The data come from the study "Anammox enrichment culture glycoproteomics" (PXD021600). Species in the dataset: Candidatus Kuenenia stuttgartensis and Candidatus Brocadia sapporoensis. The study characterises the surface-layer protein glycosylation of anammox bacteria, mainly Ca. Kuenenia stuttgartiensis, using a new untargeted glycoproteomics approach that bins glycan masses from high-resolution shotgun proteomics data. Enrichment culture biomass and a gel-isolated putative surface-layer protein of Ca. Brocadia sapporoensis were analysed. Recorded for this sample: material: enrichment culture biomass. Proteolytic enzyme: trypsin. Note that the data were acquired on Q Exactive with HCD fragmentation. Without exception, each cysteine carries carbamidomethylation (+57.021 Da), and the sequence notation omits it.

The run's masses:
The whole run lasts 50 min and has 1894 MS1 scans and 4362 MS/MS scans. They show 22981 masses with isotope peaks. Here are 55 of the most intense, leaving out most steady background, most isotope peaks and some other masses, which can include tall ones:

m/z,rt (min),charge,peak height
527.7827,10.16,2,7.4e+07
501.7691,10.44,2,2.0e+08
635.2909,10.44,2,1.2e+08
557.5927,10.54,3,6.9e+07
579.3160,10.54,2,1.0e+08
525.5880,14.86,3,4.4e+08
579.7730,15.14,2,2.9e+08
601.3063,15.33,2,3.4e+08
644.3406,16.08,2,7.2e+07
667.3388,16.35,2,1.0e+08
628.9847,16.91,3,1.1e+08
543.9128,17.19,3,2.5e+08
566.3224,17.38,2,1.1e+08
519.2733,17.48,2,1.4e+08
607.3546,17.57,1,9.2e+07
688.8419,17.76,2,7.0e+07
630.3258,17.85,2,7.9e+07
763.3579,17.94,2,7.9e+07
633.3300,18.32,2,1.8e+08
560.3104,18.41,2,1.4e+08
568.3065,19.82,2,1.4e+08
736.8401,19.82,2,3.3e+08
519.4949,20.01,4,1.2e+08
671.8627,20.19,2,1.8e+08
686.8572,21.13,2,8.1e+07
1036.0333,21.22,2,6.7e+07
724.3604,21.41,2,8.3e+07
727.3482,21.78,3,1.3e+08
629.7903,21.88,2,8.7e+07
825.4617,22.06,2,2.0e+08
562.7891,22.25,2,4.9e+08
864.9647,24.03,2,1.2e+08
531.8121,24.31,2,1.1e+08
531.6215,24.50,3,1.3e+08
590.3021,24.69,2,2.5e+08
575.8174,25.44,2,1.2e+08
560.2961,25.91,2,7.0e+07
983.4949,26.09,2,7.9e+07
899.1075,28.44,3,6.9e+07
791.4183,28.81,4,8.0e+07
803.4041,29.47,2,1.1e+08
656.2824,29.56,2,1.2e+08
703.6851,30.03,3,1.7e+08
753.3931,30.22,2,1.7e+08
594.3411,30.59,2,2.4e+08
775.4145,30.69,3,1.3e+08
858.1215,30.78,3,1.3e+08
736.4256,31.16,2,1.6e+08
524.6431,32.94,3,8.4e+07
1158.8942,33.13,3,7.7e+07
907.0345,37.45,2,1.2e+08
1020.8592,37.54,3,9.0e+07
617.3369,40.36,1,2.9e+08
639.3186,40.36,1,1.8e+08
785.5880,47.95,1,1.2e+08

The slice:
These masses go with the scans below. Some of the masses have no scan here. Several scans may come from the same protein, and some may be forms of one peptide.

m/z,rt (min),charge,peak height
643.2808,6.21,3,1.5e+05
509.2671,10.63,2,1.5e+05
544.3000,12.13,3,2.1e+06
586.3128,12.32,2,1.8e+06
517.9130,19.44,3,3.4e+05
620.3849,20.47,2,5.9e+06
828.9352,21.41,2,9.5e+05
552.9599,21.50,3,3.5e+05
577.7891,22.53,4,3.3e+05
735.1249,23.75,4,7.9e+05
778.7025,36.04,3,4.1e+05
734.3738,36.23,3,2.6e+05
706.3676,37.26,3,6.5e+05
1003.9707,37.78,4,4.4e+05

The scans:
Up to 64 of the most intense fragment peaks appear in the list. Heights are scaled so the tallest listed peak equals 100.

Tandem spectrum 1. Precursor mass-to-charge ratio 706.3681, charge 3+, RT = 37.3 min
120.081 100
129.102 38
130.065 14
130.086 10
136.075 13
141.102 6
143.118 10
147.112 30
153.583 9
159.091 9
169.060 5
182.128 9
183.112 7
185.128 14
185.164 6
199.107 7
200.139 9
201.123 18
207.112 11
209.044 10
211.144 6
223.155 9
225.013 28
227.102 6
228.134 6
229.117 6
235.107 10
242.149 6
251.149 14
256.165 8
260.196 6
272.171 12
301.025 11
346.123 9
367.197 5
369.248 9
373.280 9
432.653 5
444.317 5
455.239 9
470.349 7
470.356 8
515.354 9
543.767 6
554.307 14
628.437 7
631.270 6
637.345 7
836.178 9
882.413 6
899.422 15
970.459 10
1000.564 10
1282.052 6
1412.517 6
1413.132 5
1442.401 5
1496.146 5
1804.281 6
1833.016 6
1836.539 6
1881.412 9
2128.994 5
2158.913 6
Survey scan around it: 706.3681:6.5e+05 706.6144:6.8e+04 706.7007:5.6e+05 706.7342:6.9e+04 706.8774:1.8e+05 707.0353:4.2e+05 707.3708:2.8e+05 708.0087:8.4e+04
Interpretation: HIGFVTEDAFDQEIAALLK
Match confidence: 99%
Peaks accounted for: 120.081 (immonium F) | 129.102 (y1-H2O) | 130.086 (y1-NH3) | 147.112 (y1) | 223.155 (a2) | 251.149 (b2) | 256.165 (internal-IAA) | 260.196 (y2) | 346.123 (internal-TED) | 369.248 (internal-IAAL) | 373.280 (y3) | 444.317 (y4) | 455.239 (b4) | 515.354 (y5) | 554.307 (b5) | 628.437 (y6) | 637.345 (b6-H2O) | 899.422 (b8) | 970.459 (b9) | 1000.564 (y9)

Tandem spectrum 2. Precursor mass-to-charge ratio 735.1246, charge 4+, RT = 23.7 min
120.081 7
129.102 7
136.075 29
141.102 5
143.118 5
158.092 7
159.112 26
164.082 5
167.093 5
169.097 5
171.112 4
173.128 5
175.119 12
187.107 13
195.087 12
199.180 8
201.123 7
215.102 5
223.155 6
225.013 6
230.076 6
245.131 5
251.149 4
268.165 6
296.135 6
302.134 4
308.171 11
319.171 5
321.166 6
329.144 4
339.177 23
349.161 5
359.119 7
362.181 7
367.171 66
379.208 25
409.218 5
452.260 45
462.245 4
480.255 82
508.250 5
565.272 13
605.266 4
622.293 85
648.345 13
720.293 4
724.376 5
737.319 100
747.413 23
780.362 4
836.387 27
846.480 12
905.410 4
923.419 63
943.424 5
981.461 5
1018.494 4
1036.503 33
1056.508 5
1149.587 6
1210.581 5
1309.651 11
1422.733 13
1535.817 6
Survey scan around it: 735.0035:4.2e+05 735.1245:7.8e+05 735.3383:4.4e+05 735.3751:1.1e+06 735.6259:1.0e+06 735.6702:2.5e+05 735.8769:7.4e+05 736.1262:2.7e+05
Interpretation: ATGHIPAVVYGHKEDNVLLSVDGGEFGR
Match confidence: 99%
Peaks accounted for: 120.081 (immonium F) | 136.075 (immonium Y) | 141.102 (internal-PA-CO) | 143.118 (internal-AV-CO) | 158.092 (y1-NH3) | 159.112 (internal-SV-CO) | 167.093 (internal-GH-CO) | 169.097 (internal-PA) | 171.112 (internal-AV) | 173.128 (internal-LS-CO) | 175.119 (y1) | 187.107 (internal-SV) | 195.087 (internal-GH) | 201.123 (internal-LS) | 215.102 (internal-VD) | 223.155 (internal-HI-CO) | 230.076 (internal-DN) | 251.149 (internal-HI) | 268.165 (internal-PAV) | 296.135 (internal-TGH) | 302.134 (internal-SVD) | 308.171 (internal-GHI) | 329.144 (internal-DNV) | 339.177 (a4) | 349.161 (b4-H2O) | 359.119 (internal-EDN) | 362.181 (y3-NH3) | 367.171 (b4) | 379.208 (y3) | 409.218 (internal-TGHI) | 452.260 (a5) | 462.245 (b5-H2O) | 480.255 (b5) | 508.250 (y4) | 565.272 (y5) | 605.266 (y6-NH3) | 622.293 (y6) | 648.345 (b7) | 720.293 (y7-NH3) | 737.319 (y7) | 747.413 (b8) | 836.387 (y8) | 846.480 (b9) | 905.410 (y9-H2O) | 923.419 (y9) | 1018.494 (y10-H2O) | 1036.503 (y10) | 1149.587 (y11)

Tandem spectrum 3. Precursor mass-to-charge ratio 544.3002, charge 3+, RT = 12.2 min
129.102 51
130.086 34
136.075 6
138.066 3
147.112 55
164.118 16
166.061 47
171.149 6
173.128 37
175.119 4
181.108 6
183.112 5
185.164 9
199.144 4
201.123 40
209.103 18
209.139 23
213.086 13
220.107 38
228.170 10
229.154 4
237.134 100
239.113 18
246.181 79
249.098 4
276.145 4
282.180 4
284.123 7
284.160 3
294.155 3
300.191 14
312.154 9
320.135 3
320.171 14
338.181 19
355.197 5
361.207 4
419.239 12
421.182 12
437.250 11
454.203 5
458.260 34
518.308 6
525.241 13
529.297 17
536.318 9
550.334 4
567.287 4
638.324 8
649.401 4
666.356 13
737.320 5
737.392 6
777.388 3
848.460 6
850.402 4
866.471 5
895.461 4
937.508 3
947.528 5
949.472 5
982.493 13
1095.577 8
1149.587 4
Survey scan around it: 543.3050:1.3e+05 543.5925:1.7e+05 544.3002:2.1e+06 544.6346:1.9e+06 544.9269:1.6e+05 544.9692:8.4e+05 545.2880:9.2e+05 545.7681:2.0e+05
Interpretation: VHTVVISTQHAPDVK
Match confidence: 99%
Peaks accounted for: 129.102 (y1-H2O) | 130.086 (y1-NH3) | 147.112 (y1) | 171.149 (internal-VV-CO) | 173.128 (internal-TV-CO) | 181.108 (y3++) | 183.112 (internal-TV-H2O) | 199.144 (internal-VV) | 201.123 (internal-TV) | 209.103 (internal-HA) | 209.139 (a2) | 213.086 (internal-PD) | 228.170 (y2-H2O) | 229.154 (y2-NH3) | 237.134 (b2) | 239.113 (internal-HT) | 246.181 (y2) | 282.180 (internal-TVV-H2O) | 284.123 (internal-APD) | 300.191 (internal-TVV) | 312.154 (internal-PDV) | 320.171 (b3-H2O) | 338.181 (b3) | 361.207 (y3) | 421.182 (internal-HAPD) | 437.250 (b4) | 454.203 (internal-STQH) | 458.260 (y4) | 518.308 (b5-H2O) | 529.297 (y5) | 536.318 (b5) | 649.401 (b6) | 666.356 (y6) | 777.388 (y7-NH3) | 895.461 (y8) | 947.528 (b9-H2O) | 982.493 (y9) | 1095.577 (y10)

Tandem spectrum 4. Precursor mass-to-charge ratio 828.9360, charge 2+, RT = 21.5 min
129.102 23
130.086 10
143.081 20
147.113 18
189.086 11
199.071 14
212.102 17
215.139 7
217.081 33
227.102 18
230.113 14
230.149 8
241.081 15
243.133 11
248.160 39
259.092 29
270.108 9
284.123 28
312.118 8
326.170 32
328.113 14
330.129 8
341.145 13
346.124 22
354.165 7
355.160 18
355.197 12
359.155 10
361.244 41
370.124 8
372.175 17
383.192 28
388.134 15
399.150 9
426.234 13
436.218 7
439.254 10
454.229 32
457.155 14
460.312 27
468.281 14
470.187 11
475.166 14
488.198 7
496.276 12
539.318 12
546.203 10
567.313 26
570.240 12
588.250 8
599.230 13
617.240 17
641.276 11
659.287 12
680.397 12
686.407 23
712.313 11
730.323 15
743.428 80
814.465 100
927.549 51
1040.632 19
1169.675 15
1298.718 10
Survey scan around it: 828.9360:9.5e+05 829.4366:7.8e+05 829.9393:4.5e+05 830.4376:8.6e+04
Interpretation: AASEEELIAGPEVITK
Match confidence: 99%
Peaks accounted for: 129.102 (y1-H2O) | 130.086 (y1-NH3) | 143.081 (b2) | 147.113 (y1) | 189.086 (internal-SE-CO) | 199.071 (internal-SE-H2O) | 212.102 (b3-H2O) | 215.139 (internal-IT) | 217.081 (internal-SE) | 227.102 (internal-PE) | 230.113 (b3) | 230.149 (y2-H2O) | 241.081 (internal-EE-H2O) | 243.133 (internal-EL) | 248.160 (y2) | 259.092 (internal-EE) | 284.123 (internal-GPE) | 326.170 (internal-PEV) | 328.113 (internal-SEE-H2O) | 341.145 (b4-H2O) | 346.124 (internal-SEE) | 354.165 (internal-EEL-H2O) | 355.160 (internal-AGPE) | 359.155 (b4) | 361.244 (y3) | 370.124 (internal-EEE-H2O) | 372.175 (internal-EEL) | 383.192 (internal-GPEV) | 388.134 (internal-EEE) | 439.254 (internal-PEVI) | 460.312 (y4) | 470.187 (b5-H2O) | 475.166 (internal-SEEE) | 488.198 (b5) | 599.230 (b6-H2O) | 617.240 (b6) | 686.407 (y6) | 712.313 (b7-H2O) | 730.323 (b7) | 743.428 (y7) | 814.465 (y8) | 927.549 (y9) | 1040.632 (y10) | 1169.675 (y11) | 1298.718 (y12)

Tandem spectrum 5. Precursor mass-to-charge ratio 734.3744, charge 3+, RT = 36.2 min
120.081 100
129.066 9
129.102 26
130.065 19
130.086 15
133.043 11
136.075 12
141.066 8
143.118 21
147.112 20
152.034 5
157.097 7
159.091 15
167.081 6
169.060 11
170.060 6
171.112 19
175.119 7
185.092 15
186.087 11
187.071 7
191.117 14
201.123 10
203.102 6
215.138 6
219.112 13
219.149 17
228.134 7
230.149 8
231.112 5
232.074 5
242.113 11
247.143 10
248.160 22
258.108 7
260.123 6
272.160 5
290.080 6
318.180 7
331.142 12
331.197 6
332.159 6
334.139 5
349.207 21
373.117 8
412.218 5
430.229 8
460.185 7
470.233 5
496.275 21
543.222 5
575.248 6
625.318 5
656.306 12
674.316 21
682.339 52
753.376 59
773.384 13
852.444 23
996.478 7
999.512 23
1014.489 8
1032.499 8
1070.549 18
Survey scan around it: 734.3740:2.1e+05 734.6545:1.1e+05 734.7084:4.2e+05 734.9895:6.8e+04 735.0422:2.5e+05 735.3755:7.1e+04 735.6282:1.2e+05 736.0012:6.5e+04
Interpretation: VACETLVTTGVAFVAGEFTTK
Match confidence: 99%
Peaks accounted for: 120.081 (immonium F) | 129.066 (internal-AG) | 129.102 (y1-H2O) | 130.086 (y1-NH3) | 133.043 (immonium C(cam)) | 143.118 (a2) | 147.112 (y1) | 157.097 (internal-GV) | 169.060 (internal-GE-H2O) | 171.112 (b2) | 185.092 (internal-TT-H2O) | 187.071 (internal-GE) | 191.117 (internal-AF-CO) | 201.123 (internal-VT) | 203.102 (internal-TT) | 215.138 (internal-TL) | 219.112 (internal-AF) | 219.149 (internal-FV-CO) | 228.134 (internal-GVA) | 230.149 (y2-H2O) | 232.074 (internal-AC) | 242.113 (internal-TTG-H2O) | 247.143 (internal-FV) | 248.160 (y2) | 258.108 (internal-AGE) | 260.123 (internal-TTG) | 290.080 (internal-CE) | 318.180 (internal-VAF) | 331.142 (b3) | 331.197 (y3-H2O) | 334.139 (internal-GEF) | 349.207 (y3) | 460.185 (b4) | 496.275 (y4) | 543.222 (b5-H2O) | 625.318 (y5) | 656.306 (b6-H2O) | 674.316 (b6) | 682.339 (y6) | 753.376 (y7) | 773.384 (b7) | 852.444 (y8) | 999.512 (y9) | 1014.489 (b10-H2O) | 1032.499 (b10) | 1070.549 (y10)

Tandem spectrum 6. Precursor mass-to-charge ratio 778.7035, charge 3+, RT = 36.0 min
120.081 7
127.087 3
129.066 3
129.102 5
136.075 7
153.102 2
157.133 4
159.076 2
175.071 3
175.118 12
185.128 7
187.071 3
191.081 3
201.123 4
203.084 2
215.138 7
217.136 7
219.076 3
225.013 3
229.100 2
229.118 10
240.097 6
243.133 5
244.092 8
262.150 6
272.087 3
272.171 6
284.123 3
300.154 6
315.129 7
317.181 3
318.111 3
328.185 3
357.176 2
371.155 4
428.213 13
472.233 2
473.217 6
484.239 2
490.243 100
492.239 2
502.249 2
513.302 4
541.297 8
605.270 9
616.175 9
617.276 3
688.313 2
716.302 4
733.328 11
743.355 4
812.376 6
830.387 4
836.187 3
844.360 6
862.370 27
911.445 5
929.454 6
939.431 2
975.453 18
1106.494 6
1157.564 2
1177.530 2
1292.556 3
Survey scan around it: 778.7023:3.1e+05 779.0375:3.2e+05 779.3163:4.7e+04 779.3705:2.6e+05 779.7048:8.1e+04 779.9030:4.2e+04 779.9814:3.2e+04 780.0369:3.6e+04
Interpretation: IADQISDSVLDAMLEQDPMSR
Match confidence: 99%
Peaks accounted for: 157.133 (a2) | 159.076 (internal-AD-CO) | 175.118 (y1) | 185.128 (b2) | 187.071 (internal-AD) | 201.123 (internal-IS) | 203.084 (internal-AM) | 215.138 (internal-LE-CO) | 229.100 (internal-PM) | 229.118 (internal-LD) | 243.133 (internal-LE) | 244.092 (internal-DQ) | 262.150 (y2) | 300.154 (b3) | 315.129 (internal-ADQ) | 318.111 (internal-DAM) | 328.185 (internal-VLD) | 357.176 (internal-DQI) | 428.213 (b4) | 472.233 (y4-H2O) | 473.217 (y4-NH3) | 490.243 (y4) | 513.302 (a5) | 541.297 (b5) | 605.270 (y5) | 716.302 (y6-NH3) | 733.328 (y6) | 743.355 (b7) | 812.376 (b8-H2O) | 830.387 (b8) | 844.360 (y7-H2O) | 862.370 (y7) | 911.445 (b9-H2O) | 929.454 (b9) | 975.453 (y8) | 1106.494 (y9) | 1157.564 (b11) | 1177.530 (y10) | 1292.556 (y11)

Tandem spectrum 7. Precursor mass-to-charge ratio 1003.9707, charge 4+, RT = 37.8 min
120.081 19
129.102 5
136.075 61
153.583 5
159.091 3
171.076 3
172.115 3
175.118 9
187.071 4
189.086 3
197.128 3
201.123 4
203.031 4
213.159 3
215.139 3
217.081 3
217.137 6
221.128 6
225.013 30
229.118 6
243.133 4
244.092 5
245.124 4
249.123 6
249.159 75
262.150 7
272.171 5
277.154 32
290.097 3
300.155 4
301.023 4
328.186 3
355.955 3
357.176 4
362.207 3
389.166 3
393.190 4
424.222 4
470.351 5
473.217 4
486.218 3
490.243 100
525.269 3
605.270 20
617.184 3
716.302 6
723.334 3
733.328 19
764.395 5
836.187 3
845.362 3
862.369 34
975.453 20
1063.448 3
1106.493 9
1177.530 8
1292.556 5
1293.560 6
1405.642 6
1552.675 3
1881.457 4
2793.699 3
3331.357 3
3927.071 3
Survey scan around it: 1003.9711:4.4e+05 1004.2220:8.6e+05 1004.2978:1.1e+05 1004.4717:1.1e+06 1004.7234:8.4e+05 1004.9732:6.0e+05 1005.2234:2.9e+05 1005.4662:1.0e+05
Compared with scan 6, the neutral mass is about 1678.77 Da heavier. Shared peaks include that scan's y4, y5, y6, y7, y8, y9, y10 and y11.
Interpretation: YLFTSESVSMGHPDKIADQISDSVLDAMLEQDPMSR
Match confidence: 90%
Peaks accounted for: 120.081 (immonium F) | 136.075 (immonium Y) | 171.076 (internal-TS-H2O) | 175.118 (y1) | 187.071 (internal-AD) | 189.086 (internal-TS) | 201.123 (internal-IS) | 213.159 (internal-VL) | 215.139 (internal-LE-CO) | 217.081 (internal-SE) | 221.128 (internal-FT-CO) | 229.118 (internal-LD) | 243.133 (internal-LE) | 244.092 (internal-DQ) | 245.124 (y2-NH3) | 249.123 (internal-FT) | 249.159 (a2) | 262.150 (y2) | 277.154 (b2) | 290.097 (internal-SDS) | 300.155 (internal-IAD) | 328.186 (internal-VLD) | 357.176 (internal-DQI) | 362.207 (internal-LFT) | 389.166 (internal-SDSV) | 393.190 (y3) | 424.222 (b3) | 473.217 (y4-NH3) | 486.218 (internal-LEQD) | 490.243 (y4) | 525.269 (b4) | 605.270 (y5) | 716.302 (y6-NH3) | 723.334 (b6-H2O) | 733.328 (y6) | 862.369 (y7) | 975.453 (y8) | 1106.493 (y9) | 1177.530 (y10) | 1292.556 (y11) | 1293.560 (y11 iso1) | 1405.642 (y12)

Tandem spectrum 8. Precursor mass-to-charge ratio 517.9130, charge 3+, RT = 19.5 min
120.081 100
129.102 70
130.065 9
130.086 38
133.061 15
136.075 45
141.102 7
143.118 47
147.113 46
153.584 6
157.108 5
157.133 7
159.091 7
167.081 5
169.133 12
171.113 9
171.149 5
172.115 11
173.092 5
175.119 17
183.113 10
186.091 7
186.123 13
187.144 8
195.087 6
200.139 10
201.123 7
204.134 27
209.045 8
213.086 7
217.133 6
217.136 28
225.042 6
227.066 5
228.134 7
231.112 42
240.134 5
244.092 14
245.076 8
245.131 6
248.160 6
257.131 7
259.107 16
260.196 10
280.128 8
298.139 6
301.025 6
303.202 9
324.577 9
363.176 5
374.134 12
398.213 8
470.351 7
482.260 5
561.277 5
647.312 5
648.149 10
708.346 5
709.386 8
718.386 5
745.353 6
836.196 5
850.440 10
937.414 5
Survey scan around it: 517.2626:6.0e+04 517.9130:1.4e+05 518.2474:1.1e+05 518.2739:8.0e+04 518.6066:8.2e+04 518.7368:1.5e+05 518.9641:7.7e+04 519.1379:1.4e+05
Interpretation: GLMLAEDNFYGHGK
Match confidence: 99%
Peaks accounted for: 120.081 (immonium F) | 129.102 (y1-H2O) | 130.086 (y1-NH3) | 136.075 (immonium Y) | 143.118 (a2) | 147.113 (y1) | 171.113 (b2) | 186.123 (y2-H2O) | 204.134 (y2) | 398.213 (y4) | 561.277 (y5) | 708.346 (y6) | 937.414 (y8)

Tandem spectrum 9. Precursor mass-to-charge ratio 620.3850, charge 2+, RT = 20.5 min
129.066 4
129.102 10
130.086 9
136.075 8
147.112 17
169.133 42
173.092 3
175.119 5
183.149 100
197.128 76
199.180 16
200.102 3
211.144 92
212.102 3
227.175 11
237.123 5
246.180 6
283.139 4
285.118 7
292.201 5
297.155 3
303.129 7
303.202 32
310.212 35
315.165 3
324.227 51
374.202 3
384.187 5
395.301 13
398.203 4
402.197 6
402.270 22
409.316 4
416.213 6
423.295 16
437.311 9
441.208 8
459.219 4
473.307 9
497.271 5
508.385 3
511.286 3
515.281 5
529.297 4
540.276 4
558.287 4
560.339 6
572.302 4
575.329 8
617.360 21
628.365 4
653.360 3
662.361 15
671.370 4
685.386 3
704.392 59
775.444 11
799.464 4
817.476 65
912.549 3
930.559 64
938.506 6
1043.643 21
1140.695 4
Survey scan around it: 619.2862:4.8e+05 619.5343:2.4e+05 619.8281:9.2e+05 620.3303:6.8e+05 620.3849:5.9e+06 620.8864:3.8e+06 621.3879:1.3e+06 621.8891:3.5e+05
Interpretation: VPIILSGSAVGVK
Match confidence: 99%
Peaks accounted for: 129.102 (y1-H2O) | 130.086 (y1-NH3) | 147.112 (y1) | 169.133 (a2) | 183.149 (internal-PI-CO) | 197.128 (b2) | 199.180 (internal-II-CO) | 211.144 (internal-PI) | 227.175 (internal-II) | 246.180 (y2) | 292.201 (b3-H2O) | 303.129 (internal-SGSA) | 303.202 (y3) | 310.212 (b3) | 315.165 (internal-GSAV) | 324.227 (internal-PII) | 395.301 (a4) | 402.270 (y4) | 423.295 (b4) | 437.311 (internal-PIIL) | 473.307 (y5) | 560.339 (y6) | 617.360 (y7) | 704.392 (y8) | 799.464 (y9-H2O) | 817.476 (y9) | 912.549 (y10-H2O) | 930.559 (y10) | 1043.643 (y11) | 1140.695 (y12)
Another precursor seems to contribute: AGATYISPFVGR [z=2] - 129.066 (b2) | 175.119 (y1) | 200.102 (b3) | 575.329 (y5) | 662.361 (y6) | 775.444 (y7) | 938.506 (y8)

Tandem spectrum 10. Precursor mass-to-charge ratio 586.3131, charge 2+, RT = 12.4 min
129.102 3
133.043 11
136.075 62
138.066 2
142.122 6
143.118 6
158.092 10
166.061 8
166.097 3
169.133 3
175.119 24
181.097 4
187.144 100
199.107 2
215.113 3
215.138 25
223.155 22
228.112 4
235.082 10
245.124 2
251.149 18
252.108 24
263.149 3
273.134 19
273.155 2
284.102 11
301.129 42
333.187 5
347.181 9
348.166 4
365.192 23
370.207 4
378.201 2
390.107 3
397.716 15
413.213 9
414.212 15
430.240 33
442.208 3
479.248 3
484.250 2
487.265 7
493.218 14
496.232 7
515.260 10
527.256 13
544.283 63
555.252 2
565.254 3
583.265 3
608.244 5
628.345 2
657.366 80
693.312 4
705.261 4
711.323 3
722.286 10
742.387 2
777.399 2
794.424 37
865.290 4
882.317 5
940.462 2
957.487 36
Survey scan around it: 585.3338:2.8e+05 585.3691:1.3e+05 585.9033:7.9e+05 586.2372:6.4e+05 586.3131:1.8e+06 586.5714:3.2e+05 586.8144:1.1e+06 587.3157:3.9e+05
Interpretation: TIYHINPTGR
Match confidence: 99%
Peaks accounted for: 136.075 (immonium Y) | 158.092 (y1-NH3) | 175.119 (y1) | 181.097 (internal-PT-H2O) | 187.144 (a2) | 199.107 (internal-PT) | 215.113 (y2-NH3) | 215.138 (b2) | 223.155 (internal-HI-CO) | 251.149 (internal-HI) | 273.134 (internal-YH-CO) | 301.129 (internal-YH) | 333.187 (y3) | 365.192 (internal-HIN) | 378.201 (b3) | 397.716 (y7++) | 413.213 (y4-NH3) | 414.212 (internal-IYH) | 430.240 (y4) | 479.248 (y8++) | 487.265 (a4) | 515.260 (b4) | 527.256 (y5-NH3) | 544.283 (y5) | 628.345 (b5) | 657.366 (y6) | 742.387 (b6) | 777.399 (y7-NH3) | 794.424 (y7) | 940.462 (y8-NH3) | 957.487 (y8)

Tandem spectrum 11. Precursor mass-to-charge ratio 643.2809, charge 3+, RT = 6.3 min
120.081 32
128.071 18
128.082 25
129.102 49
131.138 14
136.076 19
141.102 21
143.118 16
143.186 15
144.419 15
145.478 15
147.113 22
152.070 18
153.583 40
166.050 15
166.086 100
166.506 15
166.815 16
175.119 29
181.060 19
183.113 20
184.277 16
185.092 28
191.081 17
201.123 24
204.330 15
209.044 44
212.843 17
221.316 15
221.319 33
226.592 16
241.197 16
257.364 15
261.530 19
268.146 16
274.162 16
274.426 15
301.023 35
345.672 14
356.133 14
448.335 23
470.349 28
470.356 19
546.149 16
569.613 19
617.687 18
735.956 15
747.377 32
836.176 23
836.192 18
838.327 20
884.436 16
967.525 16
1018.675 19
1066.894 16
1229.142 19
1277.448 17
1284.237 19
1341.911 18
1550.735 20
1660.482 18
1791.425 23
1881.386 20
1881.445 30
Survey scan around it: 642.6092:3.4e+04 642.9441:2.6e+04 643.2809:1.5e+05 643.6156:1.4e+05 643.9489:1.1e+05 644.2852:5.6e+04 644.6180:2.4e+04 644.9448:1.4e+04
Interpretation: not identified

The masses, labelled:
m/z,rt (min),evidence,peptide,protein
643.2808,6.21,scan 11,unassigned,-
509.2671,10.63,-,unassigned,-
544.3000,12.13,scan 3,VHTVVISTQHAPDVK,metK
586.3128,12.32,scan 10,TIYHINPTGR,metK
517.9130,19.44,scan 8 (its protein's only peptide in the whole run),GLMLAEDNFYGHGK,Putative bacteriochlorophyllide d C-12(1)-methyltransferase (Q1Q2X1) (rests on one peptide)
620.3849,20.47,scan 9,VPIILSGSAVGVK,RplY
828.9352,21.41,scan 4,AASEEELIAGPEVITK,RplY
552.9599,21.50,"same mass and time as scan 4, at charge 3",AASEEELIAGPEVITK,RplY
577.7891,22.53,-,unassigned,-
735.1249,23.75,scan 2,ATGHIPAVVYGHKEDNVLLSVDGGEFGR,RplY
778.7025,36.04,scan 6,IADQISDSVLDAMLEQDPMSR,metK
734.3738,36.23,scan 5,VACETLVTTGVAFVAGEFTTK,metK
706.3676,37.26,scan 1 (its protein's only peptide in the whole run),HIGFVTEDAFDQEIAALLK,resA (rests on one peptide)
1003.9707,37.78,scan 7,YLFTSESVSMGHPDKIADQISDSVLDAMLEQDPMSR,metK

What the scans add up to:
- Scans 2, 4 and 9: 3 peptides of Large ribosomal subunit protein bL25 (RplY, Q1Q7H1, Kuenenia stuttgartiensis). These scans cover residues 24-51, 103-115 and 185-200 of its 212 residues.
- Scans 3, 5, 6, 7 and 10: 5 peptides of S-adenosylmethionine synthase (metK, Q1PUK4, Kuenenia stuttgartiensis). These scans cover residues 6-62, 184-198 and 224-233 of its 388 residues.